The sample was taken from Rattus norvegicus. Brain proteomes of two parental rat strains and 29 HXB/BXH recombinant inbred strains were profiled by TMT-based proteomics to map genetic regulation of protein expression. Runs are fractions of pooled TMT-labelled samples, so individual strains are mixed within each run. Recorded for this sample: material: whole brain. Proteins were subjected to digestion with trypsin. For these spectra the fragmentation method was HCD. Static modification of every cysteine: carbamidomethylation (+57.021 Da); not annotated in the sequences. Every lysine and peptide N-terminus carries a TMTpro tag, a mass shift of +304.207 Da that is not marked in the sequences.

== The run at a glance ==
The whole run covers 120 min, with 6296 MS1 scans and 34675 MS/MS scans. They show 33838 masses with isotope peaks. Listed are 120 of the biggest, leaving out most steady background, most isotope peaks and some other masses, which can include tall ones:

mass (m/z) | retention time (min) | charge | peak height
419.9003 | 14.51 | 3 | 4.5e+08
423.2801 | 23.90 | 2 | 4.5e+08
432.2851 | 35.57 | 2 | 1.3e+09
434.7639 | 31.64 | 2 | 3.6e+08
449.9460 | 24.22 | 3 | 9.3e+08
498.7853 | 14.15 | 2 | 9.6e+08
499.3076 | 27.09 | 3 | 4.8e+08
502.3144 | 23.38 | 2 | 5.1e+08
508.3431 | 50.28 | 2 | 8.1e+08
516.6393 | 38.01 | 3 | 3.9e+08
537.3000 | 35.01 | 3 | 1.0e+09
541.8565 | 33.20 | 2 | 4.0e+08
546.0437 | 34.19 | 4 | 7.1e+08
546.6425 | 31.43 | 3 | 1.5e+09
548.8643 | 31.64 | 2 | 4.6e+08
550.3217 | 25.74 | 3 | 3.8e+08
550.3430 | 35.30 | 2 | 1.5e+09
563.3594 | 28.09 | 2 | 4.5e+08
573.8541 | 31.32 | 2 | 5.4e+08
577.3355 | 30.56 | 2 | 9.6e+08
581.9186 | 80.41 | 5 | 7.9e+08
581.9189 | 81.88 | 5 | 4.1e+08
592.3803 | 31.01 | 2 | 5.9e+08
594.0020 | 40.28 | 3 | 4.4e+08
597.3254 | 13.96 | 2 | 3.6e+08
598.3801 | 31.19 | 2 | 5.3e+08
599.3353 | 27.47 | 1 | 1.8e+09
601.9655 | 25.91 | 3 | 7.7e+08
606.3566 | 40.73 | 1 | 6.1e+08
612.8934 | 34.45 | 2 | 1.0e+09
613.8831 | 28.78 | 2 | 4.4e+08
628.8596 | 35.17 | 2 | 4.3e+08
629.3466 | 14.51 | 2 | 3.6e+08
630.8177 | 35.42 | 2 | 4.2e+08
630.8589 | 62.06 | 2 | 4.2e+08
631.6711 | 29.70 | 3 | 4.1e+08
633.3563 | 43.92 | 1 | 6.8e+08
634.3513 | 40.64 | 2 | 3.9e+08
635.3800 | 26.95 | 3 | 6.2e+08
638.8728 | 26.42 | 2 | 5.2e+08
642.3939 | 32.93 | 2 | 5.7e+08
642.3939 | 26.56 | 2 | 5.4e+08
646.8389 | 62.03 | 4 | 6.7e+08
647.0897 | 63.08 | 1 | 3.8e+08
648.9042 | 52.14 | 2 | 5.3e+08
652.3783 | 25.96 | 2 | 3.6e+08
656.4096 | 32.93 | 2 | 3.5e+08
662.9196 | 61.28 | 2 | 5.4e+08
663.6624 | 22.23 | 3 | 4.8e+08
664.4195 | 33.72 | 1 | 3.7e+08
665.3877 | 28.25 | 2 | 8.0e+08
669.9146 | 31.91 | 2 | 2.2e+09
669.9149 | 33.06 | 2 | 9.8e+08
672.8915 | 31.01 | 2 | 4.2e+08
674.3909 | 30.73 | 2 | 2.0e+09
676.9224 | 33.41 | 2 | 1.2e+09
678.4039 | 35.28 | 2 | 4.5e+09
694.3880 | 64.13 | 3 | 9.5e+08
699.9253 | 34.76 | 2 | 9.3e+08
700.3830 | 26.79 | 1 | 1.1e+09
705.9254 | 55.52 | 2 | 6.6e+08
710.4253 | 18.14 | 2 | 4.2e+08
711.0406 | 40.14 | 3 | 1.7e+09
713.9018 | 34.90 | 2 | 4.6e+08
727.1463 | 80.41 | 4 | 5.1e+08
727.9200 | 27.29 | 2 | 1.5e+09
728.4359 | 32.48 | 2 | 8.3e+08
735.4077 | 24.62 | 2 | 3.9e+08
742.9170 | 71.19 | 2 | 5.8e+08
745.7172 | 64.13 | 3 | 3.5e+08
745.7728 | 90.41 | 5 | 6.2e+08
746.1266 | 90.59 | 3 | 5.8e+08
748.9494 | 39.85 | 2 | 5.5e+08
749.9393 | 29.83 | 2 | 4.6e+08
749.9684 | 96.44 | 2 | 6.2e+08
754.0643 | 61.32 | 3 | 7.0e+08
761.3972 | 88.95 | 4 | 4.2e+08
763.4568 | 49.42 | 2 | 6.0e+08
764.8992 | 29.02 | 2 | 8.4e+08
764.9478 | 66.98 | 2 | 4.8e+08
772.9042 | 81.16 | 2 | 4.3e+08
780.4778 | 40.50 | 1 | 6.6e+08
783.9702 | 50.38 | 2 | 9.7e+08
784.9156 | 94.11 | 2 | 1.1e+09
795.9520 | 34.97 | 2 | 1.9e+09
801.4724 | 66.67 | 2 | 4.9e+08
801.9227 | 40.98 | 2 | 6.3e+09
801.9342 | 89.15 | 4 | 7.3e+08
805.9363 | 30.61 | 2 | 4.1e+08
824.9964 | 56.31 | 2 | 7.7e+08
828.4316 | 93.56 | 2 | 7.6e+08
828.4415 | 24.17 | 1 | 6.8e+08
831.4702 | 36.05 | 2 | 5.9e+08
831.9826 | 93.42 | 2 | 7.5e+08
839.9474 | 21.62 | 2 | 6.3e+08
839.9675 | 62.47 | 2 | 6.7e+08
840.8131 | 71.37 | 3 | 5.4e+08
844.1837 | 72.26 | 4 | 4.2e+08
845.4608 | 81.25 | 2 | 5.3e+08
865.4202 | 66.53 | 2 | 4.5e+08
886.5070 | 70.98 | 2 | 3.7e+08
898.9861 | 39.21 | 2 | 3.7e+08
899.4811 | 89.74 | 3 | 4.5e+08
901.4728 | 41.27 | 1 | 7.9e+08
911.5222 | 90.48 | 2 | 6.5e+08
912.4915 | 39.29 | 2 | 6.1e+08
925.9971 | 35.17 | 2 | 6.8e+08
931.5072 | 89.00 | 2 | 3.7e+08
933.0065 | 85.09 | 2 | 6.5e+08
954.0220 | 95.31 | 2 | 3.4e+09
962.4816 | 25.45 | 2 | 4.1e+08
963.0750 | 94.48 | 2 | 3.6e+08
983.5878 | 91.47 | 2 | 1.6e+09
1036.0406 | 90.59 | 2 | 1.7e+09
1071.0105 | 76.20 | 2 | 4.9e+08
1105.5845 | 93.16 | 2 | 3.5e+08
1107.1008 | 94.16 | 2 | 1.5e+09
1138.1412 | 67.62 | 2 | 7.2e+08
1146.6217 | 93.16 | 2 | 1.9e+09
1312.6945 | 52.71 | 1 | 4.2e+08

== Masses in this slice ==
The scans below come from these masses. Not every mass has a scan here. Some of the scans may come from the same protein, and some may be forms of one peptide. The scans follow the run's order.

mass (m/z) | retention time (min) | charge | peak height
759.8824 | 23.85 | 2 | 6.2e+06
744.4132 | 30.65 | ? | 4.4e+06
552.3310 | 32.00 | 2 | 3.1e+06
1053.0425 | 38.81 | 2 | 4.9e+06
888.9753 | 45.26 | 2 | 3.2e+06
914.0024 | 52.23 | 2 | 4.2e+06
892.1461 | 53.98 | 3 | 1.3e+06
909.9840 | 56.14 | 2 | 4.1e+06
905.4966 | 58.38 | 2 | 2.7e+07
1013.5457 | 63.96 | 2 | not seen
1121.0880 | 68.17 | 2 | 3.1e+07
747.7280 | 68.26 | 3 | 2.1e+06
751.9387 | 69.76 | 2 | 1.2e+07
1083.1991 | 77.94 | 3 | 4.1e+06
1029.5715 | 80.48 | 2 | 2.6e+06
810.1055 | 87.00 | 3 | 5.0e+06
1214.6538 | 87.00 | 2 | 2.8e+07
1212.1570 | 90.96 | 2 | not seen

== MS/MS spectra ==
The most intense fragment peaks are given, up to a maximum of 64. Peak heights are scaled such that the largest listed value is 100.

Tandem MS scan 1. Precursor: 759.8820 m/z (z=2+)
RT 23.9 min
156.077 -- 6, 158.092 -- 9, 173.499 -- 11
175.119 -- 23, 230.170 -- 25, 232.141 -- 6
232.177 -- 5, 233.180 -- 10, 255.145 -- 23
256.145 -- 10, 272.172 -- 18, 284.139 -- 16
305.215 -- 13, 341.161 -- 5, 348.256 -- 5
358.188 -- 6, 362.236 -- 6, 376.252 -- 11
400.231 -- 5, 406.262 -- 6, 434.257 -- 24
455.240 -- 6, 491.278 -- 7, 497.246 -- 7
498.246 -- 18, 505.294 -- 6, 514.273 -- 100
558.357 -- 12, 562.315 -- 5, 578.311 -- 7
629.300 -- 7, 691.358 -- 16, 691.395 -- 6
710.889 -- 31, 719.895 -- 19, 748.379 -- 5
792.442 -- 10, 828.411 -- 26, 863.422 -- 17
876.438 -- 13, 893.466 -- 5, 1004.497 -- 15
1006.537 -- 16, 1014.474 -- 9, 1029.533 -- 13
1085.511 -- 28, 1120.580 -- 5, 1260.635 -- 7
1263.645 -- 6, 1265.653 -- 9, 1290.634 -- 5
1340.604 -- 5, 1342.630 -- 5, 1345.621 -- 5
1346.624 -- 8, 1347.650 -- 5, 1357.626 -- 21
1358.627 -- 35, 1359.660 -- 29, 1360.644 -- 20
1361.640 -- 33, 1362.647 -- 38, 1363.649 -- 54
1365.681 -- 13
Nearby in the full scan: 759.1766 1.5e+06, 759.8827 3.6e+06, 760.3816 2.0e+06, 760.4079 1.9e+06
Candidates:
* EAGEGQQPWGR 99%
From: Protein phosphatase 1 regulatory subunit (Ppp1r12b, A6ICC9)
Interpreted peaks: y1 at 175.119, y2 at 232.141, y7 at 828.411, y9 at 1014.474, y10 at 1085.511, b1 at 434.257, b2 at 505.294, b3 at 562.315, b4 at 691.358, b5 at 748.379, b6 at 876.438, b7 at 1004.497, y1-NH3 at 158.092, y4-NH3 at 498.246, a1 at 406.262, int(PWG) at 341.161, whole tag at 305.215
Another precursor seems to contribute: GESLTVDNQPR, 2+, precursor 760.40. Ions: y2 at 272.172, y3 at 400.231, b2 at 491.278, y4 at 514.273, b3 at 578.311, y5 at 629.300, b4 at 691.395, b5 at 792.442, b7 at 1006.537, y9 at 1029.533, b8 at 1120.580

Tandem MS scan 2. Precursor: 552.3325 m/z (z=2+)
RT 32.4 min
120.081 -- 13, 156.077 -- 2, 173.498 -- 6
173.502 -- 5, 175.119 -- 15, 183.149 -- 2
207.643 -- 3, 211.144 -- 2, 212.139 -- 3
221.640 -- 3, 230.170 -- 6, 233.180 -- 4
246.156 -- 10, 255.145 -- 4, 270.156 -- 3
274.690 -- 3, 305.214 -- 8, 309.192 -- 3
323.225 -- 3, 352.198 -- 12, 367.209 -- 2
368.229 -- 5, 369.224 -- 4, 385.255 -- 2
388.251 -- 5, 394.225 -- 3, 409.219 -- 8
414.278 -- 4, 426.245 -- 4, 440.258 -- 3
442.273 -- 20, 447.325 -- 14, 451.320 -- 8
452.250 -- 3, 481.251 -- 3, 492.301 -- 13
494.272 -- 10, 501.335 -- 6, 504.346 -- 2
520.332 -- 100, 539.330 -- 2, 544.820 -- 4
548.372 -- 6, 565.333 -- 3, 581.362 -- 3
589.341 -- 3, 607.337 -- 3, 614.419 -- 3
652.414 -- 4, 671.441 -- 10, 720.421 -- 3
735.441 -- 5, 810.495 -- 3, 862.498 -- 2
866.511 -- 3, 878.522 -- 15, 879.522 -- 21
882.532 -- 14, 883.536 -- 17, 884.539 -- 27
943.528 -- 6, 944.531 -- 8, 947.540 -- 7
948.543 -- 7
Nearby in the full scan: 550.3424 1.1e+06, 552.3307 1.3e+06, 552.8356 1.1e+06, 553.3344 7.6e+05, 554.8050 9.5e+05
Candidates:
* M(+15.99)IIGPPR 75%
* M(+15.99)LLGPPR 15%
Mass alone cannot separate the I and L versions.
From: Ubiquitin-conjugating enzyme E2 variant 2 (Ube2v2, Q7M767)
Interpreted peaks, assuming the first: y1 at 175.119, y3 at 369.224, y4 at 426.245, y5 at 539.330, y6 at 652.414, b1 at 452.250, b2 at 565.333, b4 at 735.441, y2-NH3 at 255.145, y3-NH3 at 352.198, y4-NH3 at 409.219, b2-CH4SO at 501.335, b3-CH4SO at 614.419, b4-CH4SO at 671.441, precursor-CH4SO²⁺ at 520.332, whole tag at 305.214

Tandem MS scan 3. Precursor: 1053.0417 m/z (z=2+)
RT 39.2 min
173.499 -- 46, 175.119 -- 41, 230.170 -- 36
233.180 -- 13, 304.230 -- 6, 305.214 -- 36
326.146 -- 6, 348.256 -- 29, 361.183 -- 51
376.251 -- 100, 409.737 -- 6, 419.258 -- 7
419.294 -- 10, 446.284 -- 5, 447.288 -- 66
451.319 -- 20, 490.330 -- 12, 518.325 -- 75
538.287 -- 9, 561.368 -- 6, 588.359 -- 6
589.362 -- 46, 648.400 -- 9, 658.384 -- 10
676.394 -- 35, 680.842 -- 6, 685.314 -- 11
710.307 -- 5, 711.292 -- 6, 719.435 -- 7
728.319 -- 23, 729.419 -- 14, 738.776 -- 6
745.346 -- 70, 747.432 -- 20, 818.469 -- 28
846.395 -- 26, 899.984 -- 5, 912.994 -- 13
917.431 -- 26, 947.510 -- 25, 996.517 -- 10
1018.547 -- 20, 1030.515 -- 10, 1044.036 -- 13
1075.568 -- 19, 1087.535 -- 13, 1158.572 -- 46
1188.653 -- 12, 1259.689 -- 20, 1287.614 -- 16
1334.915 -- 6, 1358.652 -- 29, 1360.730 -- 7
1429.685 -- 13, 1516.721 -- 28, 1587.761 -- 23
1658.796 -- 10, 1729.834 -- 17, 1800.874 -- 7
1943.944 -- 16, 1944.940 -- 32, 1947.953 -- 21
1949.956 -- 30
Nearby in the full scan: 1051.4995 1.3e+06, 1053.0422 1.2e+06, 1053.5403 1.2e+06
Candidates:
* AAAASAAEAGIATPGTEGER 99%
From: 26S proteasome non-ATPase regulatory subunit 4 (Psmd4, A6K2U1)
Interpreted peaks: y1 at 175.119, y3 at 361.183, y7 at 745.346, y8 at 846.395, y9 at 917.431, y10 at 1030.515, y11 at 1087.535, y12 at 1158.572, y13 at 1287.614, y14 at 1358.652, y15 at 1429.685, y16 at 1516.721, y17 at 1587.761, y18 at 1658.796, y19 at 1729.834, b1 at 376.251, b2 at 447.288, b3 at 518.325, b4 at 589.362, b5 at 676.394, b6 at 747.432, b7 at 818.469, b8 at 947.510, b9 at 1018.547, b10 at 1075.568, b11 at 1188.653, b12 at 1259.689, b13 at 1360.730, y7-NH3 at 728.319, b5-H2O at 658.384, b6-H2O at 729.419, a1 at 348.256, a2 at 419.294, a3 at 490.330, a4 at 561.368, a5 at 648.400, a6 at 719.435, precursor-H2O²⁺ at 1044.036, whole tag at 305.214

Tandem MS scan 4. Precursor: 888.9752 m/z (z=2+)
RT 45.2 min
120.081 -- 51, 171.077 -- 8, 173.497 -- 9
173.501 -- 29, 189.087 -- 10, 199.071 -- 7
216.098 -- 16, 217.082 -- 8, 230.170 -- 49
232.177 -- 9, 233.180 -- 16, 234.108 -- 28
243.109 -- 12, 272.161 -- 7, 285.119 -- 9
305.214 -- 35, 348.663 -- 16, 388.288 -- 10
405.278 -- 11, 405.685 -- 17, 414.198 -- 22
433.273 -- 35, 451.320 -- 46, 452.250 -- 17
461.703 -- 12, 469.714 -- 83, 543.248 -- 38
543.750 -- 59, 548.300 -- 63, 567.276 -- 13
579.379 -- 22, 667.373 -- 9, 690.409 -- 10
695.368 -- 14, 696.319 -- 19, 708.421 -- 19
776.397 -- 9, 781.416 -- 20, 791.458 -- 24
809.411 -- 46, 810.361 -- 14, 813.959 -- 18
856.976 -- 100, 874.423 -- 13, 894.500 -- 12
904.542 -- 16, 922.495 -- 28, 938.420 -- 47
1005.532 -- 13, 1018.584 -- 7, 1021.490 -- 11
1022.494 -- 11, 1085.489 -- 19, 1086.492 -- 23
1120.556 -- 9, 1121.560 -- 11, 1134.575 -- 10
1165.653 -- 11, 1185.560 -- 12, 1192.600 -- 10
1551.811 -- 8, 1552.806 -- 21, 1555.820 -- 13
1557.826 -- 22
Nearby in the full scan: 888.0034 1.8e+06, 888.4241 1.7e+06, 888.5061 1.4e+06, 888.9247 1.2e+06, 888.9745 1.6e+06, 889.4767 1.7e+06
Candidates:
* QDFNLM(+15.99)EQK 99%
From: Adducin 2 (Add2, F8WFS9)
Interpreted peaks: y1 at 451.320, y2 at 579.379, y3 at 708.421, b1 at 433.273, b2 at 548.300, b3 at 695.368, b4 at 809.411, b5 at 922.495, y3-H2O at 690.409, y4-CH4SO at 791.458, y5-CH4SO at 904.542, y6-CH4SO at 1018.584, y7-CH4SO at 1165.653, b6-CH4SO at 1005.532, b7-CH4SO at 1134.575, a1 at 405.278, a3 at 667.373, a4 at 781.416, a5 at 894.500, precursor-CH4SO²⁺ at 856.976, imm. F at 120.081, whole tag at 305.214

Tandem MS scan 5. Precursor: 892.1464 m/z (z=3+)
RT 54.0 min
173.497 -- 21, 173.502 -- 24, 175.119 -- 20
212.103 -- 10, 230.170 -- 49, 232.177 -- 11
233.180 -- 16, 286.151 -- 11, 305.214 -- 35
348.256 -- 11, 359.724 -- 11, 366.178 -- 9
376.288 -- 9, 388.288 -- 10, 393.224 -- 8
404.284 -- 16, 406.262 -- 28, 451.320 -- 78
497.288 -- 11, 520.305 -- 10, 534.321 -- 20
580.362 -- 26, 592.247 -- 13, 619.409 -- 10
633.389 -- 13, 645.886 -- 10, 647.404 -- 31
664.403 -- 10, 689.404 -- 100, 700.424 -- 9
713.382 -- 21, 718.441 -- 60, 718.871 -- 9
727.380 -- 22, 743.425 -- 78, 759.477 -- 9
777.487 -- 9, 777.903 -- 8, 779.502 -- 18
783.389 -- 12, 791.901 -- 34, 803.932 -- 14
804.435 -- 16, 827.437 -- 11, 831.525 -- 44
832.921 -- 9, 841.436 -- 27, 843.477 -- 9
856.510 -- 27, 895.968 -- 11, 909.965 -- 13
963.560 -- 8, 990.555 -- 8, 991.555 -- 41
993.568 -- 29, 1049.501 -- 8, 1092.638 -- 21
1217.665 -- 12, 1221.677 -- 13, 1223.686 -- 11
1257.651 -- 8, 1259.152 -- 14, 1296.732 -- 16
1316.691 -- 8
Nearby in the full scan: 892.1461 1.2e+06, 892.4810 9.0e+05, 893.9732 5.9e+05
Candidates:
* TQIAICPNNHEVHIYEK 99%
From: Actin-related protein 2/3 complex subunit 1B (Arpc1b, O88656)
Interpreted peaks: y1 at 451.320, y2 at 580.362, y3 at 743.425, y4 at 856.510, y5 at 993.568, y5²⁺ at 497.288, y6 at 1092.638, y7 at 1221.677, b1 at 406.262, b2 at 534.321, b3 at 647.404, b4 at 718.441, b5 at 831.525, b6 at 991.555, b9 at 1316.691, b10²⁺ at 727.380, b11²⁺ at 791.901, b12²⁺ at 841.436, b13²⁺ at 909.965, b4-H2O at 700.424, b10-NH3²⁺ at 718.871, b11-NH3²⁺ at 783.389, b12-NH3²⁺ at 832.921, a3 at 619.409, a6 at 963.560, int(PN) at 212.103, int(HEV) at 366.178, int(PNNHE) at 592.247, whole tag at 305.214

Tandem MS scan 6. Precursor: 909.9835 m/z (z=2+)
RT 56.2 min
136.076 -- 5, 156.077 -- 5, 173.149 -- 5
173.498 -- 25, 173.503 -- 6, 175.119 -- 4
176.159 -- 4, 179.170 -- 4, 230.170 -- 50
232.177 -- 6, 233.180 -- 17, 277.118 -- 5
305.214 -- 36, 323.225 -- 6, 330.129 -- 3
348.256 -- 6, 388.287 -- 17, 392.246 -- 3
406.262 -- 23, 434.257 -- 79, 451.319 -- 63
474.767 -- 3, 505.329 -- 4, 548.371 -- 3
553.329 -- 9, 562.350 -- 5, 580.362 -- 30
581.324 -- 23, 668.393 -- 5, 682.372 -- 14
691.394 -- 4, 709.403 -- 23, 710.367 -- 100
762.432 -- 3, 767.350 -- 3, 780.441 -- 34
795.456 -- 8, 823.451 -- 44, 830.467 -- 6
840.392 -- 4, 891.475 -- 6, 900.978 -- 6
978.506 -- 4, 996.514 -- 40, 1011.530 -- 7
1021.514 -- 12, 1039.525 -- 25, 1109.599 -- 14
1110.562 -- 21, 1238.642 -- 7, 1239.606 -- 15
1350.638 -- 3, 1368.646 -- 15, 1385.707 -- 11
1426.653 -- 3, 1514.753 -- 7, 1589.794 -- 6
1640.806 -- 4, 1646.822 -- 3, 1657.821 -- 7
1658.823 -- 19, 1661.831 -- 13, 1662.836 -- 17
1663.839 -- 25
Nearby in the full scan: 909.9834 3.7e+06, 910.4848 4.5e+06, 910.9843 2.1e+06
Candidates:
* EFEISEAEEK 99%
From: Syndecan-2 (Sdc2, P34900)
Interpreted peaks: y1 at 451.319, y2 at 580.362, y3 at 709.403, y4 at 780.441, y6 at 996.514, y7 at 1109.599, y8 at 1238.642, y9 at 1385.707, b1 at 434.257, b2 at 581.324, b3 at 710.367, b4 at 823.451, b6 at 1039.525, b7 at 1110.562, b8 at 1239.606, b9 at 1368.646, y2-H2O at 562.350, y3-H2O at 691.394, y4-H2O at 762.432, y5-H2O at 891.475, y6-H2O at 978.506, b6-H2O at 1021.514, b9-H2O at 1350.638, a1 at 406.262, a2 at 553.329, a3 at 682.372, a4 at 795.456, a6 at 1011.530, precursor-H2O²⁺ at 900.978, int(FE) at 277.118, int(EAE) at 330.129, whole tag at 305.214

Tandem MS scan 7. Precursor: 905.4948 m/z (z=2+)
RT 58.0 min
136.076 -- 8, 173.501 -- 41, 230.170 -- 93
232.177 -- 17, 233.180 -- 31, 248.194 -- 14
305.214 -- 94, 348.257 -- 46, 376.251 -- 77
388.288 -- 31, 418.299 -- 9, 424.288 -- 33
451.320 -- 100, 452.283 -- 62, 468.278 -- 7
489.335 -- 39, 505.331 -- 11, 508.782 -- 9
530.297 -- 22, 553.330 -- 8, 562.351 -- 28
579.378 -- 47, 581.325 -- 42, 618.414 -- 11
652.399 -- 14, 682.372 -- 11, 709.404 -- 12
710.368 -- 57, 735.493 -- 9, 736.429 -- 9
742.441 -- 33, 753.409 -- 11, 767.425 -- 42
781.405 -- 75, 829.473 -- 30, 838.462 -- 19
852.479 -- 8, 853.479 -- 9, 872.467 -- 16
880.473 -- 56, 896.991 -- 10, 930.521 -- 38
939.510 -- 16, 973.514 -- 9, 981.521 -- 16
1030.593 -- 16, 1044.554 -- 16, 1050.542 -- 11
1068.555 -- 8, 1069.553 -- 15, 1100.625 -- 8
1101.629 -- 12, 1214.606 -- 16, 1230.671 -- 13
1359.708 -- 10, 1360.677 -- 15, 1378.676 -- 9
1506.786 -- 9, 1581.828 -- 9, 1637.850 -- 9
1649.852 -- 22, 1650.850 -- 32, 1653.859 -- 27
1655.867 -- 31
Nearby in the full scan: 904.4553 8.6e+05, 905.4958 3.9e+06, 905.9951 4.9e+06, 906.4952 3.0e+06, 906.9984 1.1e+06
Candidates:
* FEEAVTSYQK 99%
From: Small glutamine-rich tetratricopeptide repeat-containing protein beta (Sgtb, Q80W98)
Interpreted peaks: y1 at 451.320, y2 at 579.378, y3 at 742.441, y4 at 829.473, y5 at 930.521, y7 at 1100.625, b1 at 452.283, b2 at 581.325, b3 at 710.368, b4 at 781.405, b5 at 880.473, b6 at 981.521, b7 at 1068.555, y2-NH3 at 562.351, b7-H2O at 1050.542, a1 at 424.288, a2 at 553.330, a3 at 682.372, a4 at 753.409, a5 at 852.479, precursor-NH3²⁺ at 896.991, imm. Y at 136.076, whole tag at 305.214, a5 isotope at 853.479, y7 isotope at 1101.629

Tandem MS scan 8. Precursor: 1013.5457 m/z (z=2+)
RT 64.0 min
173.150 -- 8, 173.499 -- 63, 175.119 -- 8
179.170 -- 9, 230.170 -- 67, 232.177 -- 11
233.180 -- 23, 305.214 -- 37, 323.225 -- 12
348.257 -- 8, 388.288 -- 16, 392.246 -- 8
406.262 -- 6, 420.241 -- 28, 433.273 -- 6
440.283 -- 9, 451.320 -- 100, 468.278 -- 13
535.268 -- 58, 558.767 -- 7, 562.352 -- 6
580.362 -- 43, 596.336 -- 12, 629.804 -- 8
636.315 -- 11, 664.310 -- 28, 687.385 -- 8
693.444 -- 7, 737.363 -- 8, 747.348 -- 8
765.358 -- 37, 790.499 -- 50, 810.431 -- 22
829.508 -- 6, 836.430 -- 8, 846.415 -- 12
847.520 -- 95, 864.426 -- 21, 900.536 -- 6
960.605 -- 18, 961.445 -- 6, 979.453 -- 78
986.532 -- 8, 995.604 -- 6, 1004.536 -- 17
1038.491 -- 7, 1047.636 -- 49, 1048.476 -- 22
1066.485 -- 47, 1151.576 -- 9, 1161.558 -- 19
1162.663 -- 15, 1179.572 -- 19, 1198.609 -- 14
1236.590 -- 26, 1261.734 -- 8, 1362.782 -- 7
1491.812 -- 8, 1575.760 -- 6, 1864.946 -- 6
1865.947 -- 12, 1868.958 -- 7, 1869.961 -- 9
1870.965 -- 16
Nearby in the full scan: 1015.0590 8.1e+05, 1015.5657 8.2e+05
Candidates:
* DDETVDSLGPLEK 99%
From: Cell division cycle 23 (Cdc23, A0A8I6AB31)
Interpreted peaks: y1 at 451.320, y2 at 580.362, y3 at 693.444, y4 at 790.499, y5 at 847.520, y6 at 960.605, y7 at 1047.636, y8 at 1162.663, y9 at 1261.734, y10 at 1362.782, y11 at 1491.812, b1 at 420.241, b2 at 535.268, b3 at 664.310, b4 at 765.358, b5 at 864.426, b6 at 979.453, b7 at 1066.485, b8 at 1179.572, b9 at 1236.590, b12 at 1575.760, y2-H2O at 562.352, y5-H2O at 829.508, b4-H2O at 747.348, b5-H2O at 846.415, b6-H2O at 961.445, b7-H2O at 1048.476, b8-H2O at 1161.558, a1 at 392.246, a3 at 636.315, a4 at 737.363, a5 at 836.430, a7 at 1038.491, a8 at 1151.576, precursor-H2O²⁺ at 1004.536, whole tag at 305.214

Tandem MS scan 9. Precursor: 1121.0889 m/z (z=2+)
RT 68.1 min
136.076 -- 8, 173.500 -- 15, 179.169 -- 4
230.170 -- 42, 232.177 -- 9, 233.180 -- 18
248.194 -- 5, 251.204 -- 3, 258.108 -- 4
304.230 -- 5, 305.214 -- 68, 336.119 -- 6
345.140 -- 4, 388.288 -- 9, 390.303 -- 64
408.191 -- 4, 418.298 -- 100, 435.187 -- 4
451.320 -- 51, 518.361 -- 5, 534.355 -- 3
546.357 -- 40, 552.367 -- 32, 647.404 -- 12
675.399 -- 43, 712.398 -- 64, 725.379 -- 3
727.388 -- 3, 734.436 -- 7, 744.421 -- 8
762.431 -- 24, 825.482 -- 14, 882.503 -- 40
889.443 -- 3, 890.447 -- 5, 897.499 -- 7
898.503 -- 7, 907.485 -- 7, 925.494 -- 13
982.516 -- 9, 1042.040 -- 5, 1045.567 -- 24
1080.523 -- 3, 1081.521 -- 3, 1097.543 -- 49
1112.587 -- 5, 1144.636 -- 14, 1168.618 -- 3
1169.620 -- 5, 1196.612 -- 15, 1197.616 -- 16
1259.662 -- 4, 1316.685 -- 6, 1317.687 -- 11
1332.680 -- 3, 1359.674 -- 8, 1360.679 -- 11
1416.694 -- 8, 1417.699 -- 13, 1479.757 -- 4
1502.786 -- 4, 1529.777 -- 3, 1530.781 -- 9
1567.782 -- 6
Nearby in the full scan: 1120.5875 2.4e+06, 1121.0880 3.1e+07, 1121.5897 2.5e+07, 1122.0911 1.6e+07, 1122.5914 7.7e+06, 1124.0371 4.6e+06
Candidates:
* IQESYGDVYGICTK 99%
From: Plasma membrane calcium-transporting ATPase 1 (Atp2b1, P11505)
Interpreted peaks: y1 at 451.320, y2 at 552.367, y3 at 712.398, y4 at 825.482, y5 at 882.503, y6 at 1045.567, y7 at 1144.636, y8 at 1259.662, y9 at 1316.685, y10 at 1479.757, b1 at 418.298, b2 at 546.357, b3 at 675.399, b4 at 762.431, b5 at 925.494, b6 at 982.516, b7 at 1097.543, b8 at 1196.612, b9 at 1359.674, b10 at 1416.694, b11 at 1529.777, y2-H2O at 534.355, b4-H2O at 744.421, b5-H2O at 907.485, b7-NH3 at 1080.523, a1 at 390.303, a2 at 518.361, a3 at 647.404, a4 at 734.436, a5 at 897.499, a8 at 1168.618, int(QE) at 258.108, int(YGD) at 336.119, int(QES) at 345.140, int(YGDV) at 435.187, imm. Y at 136.076, whole tag at 305.214, a5 isotope at 898.503, b7-NH3 isotope at 1081.521, b8 isotope at 1197.616, b9 isotope at 1360.679, b10 isotope at 1417.699

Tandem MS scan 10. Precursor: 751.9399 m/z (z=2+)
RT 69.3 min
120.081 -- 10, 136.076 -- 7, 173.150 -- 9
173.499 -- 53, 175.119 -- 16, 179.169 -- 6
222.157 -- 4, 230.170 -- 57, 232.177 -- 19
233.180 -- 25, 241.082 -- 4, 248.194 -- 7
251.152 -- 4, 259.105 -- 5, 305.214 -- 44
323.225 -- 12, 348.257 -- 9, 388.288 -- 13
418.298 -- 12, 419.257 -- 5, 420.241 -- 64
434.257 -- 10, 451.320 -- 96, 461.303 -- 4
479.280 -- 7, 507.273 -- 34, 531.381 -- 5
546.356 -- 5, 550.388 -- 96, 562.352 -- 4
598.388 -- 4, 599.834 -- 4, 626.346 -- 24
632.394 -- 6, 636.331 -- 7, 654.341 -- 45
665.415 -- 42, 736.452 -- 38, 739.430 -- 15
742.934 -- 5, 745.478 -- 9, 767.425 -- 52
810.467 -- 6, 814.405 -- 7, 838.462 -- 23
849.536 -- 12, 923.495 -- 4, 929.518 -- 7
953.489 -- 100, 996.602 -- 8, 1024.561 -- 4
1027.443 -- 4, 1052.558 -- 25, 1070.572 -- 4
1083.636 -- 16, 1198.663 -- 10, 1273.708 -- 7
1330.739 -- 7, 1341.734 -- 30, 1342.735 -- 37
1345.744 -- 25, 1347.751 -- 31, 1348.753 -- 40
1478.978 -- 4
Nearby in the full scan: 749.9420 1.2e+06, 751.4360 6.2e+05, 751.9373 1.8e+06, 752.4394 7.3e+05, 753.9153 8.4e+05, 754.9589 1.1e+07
Candidates:
* DSFLADVK 99%
From: Corticosteroid-binding globulin (Serpina6, P31211)
Interpreted peaks: y1 at 451.320, y2 at 550.388, y3 at 665.415, y4 at 736.452, y5 at 849.536, y6 at 996.602, y7 at 1083.636, b1 at 420.241, b2 at 507.273, b3 at 654.341, b4 at 767.425, b5 at 838.462, b6 at 953.489, b7 at 1052.558, b3-H2O at 636.331, a2 at 479.280, a3 at 626.346, a4 at 739.430, a5 at 810.467, a7 at 1024.561, precursor-H2O²⁺ at 742.934, imm. F at 120.081, whole tag at 305.214

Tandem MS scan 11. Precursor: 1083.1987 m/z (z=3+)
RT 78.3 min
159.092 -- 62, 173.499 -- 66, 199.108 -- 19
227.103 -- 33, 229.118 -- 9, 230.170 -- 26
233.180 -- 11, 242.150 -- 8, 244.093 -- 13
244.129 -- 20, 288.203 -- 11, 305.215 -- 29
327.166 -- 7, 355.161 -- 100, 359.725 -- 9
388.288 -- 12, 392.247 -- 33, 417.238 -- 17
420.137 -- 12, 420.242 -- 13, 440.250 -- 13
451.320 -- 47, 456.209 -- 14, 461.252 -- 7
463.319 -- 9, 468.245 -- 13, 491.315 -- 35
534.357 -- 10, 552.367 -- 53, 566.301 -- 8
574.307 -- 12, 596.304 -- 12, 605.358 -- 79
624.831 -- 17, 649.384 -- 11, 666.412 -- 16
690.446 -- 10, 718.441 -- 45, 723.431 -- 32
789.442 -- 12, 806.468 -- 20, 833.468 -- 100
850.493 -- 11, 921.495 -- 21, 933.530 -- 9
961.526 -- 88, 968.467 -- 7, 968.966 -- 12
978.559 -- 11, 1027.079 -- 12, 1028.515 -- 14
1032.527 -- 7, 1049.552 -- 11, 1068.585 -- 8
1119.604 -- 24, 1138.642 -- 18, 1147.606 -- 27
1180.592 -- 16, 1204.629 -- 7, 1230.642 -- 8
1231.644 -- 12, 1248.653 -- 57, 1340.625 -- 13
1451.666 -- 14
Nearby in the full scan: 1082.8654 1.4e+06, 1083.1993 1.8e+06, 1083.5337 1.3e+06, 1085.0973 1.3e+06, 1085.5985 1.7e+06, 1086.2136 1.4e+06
Candidates:
* SVNLDQWTPEQIQCMQDM(+15.99)GNTK 45%
* SVNLDQWTPEQIQCM(+15.99)QDMGNTK 45%
The peaks do not settle the modification site.
From: Small ArfGAP 1 (Smap1, A0ABK0L9X6)
Interpreted peaks, assuming the first: y1 at 451.320, y2 at 552.367, y3 at 666.412, y4 at 723.431, b1 at 392.247, b2 at 491.315, b3 at 605.358, b4 at 718.441, b5 at 833.468, b6 at 961.526, b7 at 1147.606, b8 at 1248.653, y2-H2O at 534.357, y3-NH3 at 649.384, y5-CH4SO at 806.468, y6-CH4SO at 921.495, y6-NH3 at 968.467, y7-CH4SO at 1049.552, y8-CH4SO at 1180.592, y9-CH4SO at 1340.625, b8-H2O at 1230.642, a2 at 463.319, a4 at 690.446, a6 at 933.530, a7 at 1119.604, int(TP) at 199.108, int(PE) at 227.103, int(LD) at 229.118, int(QI) at 242.150, int(DQ) at 244.093, int(PEQ) at 355.161, int(QCM) at 420.137, int(TPEQ) at 456.209, int(PEQI) at 468.245, int(PEQIQ) at 596.304, imm. W at 159.092, whole tag at 305.215, b8-H2O isotope at 1231.644

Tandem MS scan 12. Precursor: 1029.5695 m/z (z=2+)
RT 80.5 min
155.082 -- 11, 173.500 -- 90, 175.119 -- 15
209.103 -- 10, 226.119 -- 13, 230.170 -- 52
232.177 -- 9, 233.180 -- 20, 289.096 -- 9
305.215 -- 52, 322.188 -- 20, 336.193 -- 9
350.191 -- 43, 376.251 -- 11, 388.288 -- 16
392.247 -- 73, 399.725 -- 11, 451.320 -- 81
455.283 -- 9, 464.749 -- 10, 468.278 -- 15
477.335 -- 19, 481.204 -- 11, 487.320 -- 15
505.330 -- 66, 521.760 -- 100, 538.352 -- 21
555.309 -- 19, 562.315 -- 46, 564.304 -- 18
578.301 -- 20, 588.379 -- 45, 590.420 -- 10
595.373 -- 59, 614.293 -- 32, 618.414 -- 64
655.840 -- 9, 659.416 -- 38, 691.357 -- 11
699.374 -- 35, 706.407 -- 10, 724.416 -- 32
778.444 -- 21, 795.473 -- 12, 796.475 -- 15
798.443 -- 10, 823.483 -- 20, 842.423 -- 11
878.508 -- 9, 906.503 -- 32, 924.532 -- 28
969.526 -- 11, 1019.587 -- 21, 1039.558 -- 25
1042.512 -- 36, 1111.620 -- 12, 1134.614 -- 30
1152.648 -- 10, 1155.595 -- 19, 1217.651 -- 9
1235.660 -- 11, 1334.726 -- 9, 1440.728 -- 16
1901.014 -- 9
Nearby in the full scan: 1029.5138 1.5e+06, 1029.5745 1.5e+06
Candidates:
* SIICQIDTVEGSK 99%
From: Vacuolar protein sorting 13 homolog A (Vps13a, A0A8I6A4A2)
Interpreted peaks: y1 at 451.320, y2 at 538.352, y3 at 595.373, y4 at 724.416, y5 at 823.483, y6 at 924.532, y7 at 1039.558, y8 at 1152.648, y10 at 1440.728, b1 at 392.247, b2 at 505.330, b3 at 618.414, b4 at 778.444, b5 at 906.503, b6 at 1019.587, b7 at 1134.614, b8 at 1235.660, b9 at 1334.726, y4-H2O at 706.407, b2-H2O at 487.320, b8-H2O at 1217.651, a2 at 477.335, a3 at 590.420, a5 at 878.508, int(CQ) at 289.096, whole tag at 305.215

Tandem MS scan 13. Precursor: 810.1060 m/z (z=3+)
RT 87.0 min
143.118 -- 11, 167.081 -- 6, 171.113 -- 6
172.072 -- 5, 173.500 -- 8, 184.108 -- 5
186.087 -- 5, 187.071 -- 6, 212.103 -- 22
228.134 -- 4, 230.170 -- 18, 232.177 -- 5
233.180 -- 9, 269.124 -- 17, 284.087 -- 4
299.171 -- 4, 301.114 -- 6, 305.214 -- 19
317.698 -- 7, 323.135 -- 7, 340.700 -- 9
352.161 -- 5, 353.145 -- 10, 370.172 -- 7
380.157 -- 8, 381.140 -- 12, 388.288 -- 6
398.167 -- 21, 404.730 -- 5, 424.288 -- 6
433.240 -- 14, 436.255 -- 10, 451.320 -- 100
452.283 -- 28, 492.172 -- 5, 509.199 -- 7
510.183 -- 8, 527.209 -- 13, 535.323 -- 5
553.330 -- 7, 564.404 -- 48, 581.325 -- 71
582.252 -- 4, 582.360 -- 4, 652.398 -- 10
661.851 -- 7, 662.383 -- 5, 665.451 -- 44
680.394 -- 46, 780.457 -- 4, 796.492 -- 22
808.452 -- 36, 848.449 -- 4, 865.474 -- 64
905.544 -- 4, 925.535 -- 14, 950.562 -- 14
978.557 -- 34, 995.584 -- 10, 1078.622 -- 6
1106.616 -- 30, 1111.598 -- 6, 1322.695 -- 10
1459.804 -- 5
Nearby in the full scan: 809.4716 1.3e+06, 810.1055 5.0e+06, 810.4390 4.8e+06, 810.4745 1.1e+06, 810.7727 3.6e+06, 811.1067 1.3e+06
Candidates:
* FEVQGLQPNGEEMTLK 99%
From: Ubiquitin-like modifier-activating enzyme 1 (Uba1, Q5U300)
Interpreted peaks: y1 at 451.320, y2 at 564.404, y3 at 665.451, y4 at 796.492, y5 at 925.535, y7 at 1111.598, y9 at 1322.695, y9²⁺ at 661.851, b1 at 452.283, b2 at 581.325, b3 at 680.394, b4 at 808.452, b5 at 865.474, b6 at 978.557, b7 at 1106.616, b3-H2O at 662.383, b5-NH3 at 848.449, a1 at 424.288, a2 at 553.330, a3 at 652.398, a4 at 780.457, a6 at 950.562, a7 at 1078.622, int(GL-CO) at 143.118, int(GL) at 171.113, int(NG) at 172.072, int(PN-CO) at 184.108, int(QG) at 186.087, int(GE) at 187.071, int(PN) at 212.103, int(VQ) at 228.134, int(PNG) at 269.124, int(QGL) at 299.171, int(NGE) at 301.114, int(PNGE) at 398.167, int(PNGEE) at 527.209, whole tag at 305.214

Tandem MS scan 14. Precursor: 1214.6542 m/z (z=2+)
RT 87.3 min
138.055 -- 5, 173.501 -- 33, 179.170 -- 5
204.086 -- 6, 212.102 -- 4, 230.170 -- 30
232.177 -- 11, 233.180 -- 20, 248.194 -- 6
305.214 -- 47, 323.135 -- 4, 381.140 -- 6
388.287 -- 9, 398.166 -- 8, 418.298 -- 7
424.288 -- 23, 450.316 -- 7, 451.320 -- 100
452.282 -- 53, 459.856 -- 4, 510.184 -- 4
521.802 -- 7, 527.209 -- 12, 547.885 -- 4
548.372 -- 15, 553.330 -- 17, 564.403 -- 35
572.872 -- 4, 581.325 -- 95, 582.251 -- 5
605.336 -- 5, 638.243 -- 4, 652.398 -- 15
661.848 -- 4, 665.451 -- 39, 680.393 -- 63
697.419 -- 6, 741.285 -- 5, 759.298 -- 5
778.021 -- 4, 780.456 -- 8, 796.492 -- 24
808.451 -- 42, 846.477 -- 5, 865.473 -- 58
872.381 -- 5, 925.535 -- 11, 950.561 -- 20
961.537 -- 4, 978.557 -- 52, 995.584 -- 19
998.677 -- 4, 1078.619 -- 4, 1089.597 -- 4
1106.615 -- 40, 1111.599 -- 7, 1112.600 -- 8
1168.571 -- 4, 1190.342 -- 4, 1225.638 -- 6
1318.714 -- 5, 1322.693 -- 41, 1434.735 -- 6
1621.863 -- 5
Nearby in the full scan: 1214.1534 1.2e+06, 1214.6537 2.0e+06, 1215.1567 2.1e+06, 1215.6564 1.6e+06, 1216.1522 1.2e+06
The same neutral mass as scan 13, at another charge and at about the same time. Shared peaks include that scan's y1, y2, y3, y4, y5, y7, y9 and y9²⁺.
Candidates:
* FEVQGLQPNGEEMTLK 99%
From: Ubiquitin-like modifier-activating enzyme 1 (Uba1, Q5U300)
Interpreted peaks: y1 at 451.320, y2 at 564.403, y3 at 665.451, y4 at 796.492, y5 at 925.535, y7 at 1111.599, y8 at 1225.638, y9 at 1322.693, y9²⁺ at 661.848, b1 at 452.282, b2 at 581.325, b3 at 680.393, b4 at 808.451, b5 at 865.473, b6 at 978.557, b7 at 1106.615, b6-NH3 at 961.537, b7-NH3 at 1089.597, a1 at 424.288, a2 at 553.330, a3 at 652.398, a4 at 780.456, a6 at 950.561, a7 at 1078.619, int(PN) at 212.102, int(PNGE) at 398.166, int(PNGEE) at 527.209, whole tag at 305.214, y7 isotope at 1112.600

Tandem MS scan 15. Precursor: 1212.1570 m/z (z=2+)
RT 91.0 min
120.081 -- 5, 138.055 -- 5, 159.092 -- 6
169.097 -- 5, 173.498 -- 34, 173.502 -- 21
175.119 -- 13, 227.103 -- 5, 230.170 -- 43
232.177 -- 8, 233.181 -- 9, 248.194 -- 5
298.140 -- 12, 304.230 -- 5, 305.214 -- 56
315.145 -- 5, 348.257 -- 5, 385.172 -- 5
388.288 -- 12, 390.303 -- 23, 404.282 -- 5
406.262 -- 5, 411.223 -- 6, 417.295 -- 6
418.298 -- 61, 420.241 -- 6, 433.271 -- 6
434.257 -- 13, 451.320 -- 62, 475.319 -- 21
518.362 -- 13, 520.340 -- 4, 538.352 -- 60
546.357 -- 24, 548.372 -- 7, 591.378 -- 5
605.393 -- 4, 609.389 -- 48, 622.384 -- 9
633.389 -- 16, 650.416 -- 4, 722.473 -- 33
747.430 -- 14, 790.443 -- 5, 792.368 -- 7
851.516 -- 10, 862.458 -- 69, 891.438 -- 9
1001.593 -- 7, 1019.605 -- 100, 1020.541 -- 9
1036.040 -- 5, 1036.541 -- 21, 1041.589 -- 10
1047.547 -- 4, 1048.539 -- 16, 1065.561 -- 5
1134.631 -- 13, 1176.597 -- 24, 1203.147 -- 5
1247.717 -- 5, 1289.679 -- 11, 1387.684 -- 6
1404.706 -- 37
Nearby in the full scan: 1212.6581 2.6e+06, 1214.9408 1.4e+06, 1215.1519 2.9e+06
Candidates:
* LGASNDWQLDPAELASK 99%
From: Kynurenine--oxoglutarate transaminase 1 (Kyat1, Q08415)
Interpreted peaks: y1 at 451.320, y2 at 538.352, y3 at 609.389, y4 at 722.473, y5 at 851.516, y7 at 1019.605, y8 at 1134.631, y9 at 1247.717, b1 at 418.298, b2 at 475.319, b3 at 546.357, b4 at 633.389, b5 at 747.430, b6 at 862.458, b7 at 1048.539, b8 at 1176.597, b9 at 1289.679, b10 at 1404.706, y2-H2O at 520.340, y3-H2O at 591.378, y7-H2O at 1001.593, b10-NH3 at 1387.684, a1 at 390.303, a3 at 518.362, a4 at 605.393, a7 at 1020.541, precursor-H2O²⁺ at 1203.147, int(PA) at 169.097, int(PAE) at 298.140, int(WQ) at 315.145, int(PAEL) at 411.223, imm. W at 159.092, whole tag at 305.214

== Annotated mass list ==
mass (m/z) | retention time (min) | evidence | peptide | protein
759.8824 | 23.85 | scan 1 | EAGEGQQPWGR | Ppp1r12b
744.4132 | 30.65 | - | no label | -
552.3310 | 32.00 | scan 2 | M(+15.99)IIGPPR (I or L uncertain) | Ube2v2
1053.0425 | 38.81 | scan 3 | AAAASAAEAGIATPGTEGER | Psmd4
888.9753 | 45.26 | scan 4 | QDFNLM(+15.99)EQK | Add2
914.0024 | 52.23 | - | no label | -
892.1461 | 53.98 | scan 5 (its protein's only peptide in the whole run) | TQIAICPNNHEVHIYEK | Arpc1b (rests on one peptide)
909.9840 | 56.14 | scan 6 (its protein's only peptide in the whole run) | EFEISEAEEK | Sdc2 (rests on one peptide)
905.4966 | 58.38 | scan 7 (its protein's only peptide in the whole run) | FEEAVTSYQK | Sgtb (rests on one peptide)
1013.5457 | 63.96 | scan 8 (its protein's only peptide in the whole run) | DDETVDSLGPLEK | Cdc23 (rests on one peptide)
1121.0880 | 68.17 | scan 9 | IQESYGDVYGICTK | Atp2b1
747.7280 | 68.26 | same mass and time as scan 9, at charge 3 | IQESYGDVYGICTK | Atp2b1
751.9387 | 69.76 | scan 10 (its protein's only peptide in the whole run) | DSFLADVK | Serpina6 (rests on one peptide)
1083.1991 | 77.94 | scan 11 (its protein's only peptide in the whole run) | SVNLDQWTPEQIQCMQDM(+15.99)GNTK (site uncertain) | Smap1 (rests on one peptide)
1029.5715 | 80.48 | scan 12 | SIICQIDTVEGSK | Vps13a
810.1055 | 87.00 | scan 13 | FEVQGLQPNGEEMTLK | Uba1
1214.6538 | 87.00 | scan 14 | FEVQGLQPNGEEMTLK | Uba1
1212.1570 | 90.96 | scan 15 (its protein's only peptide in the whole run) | LGASNDWQLDPAELASK | Kyat1 (rests on one peptide)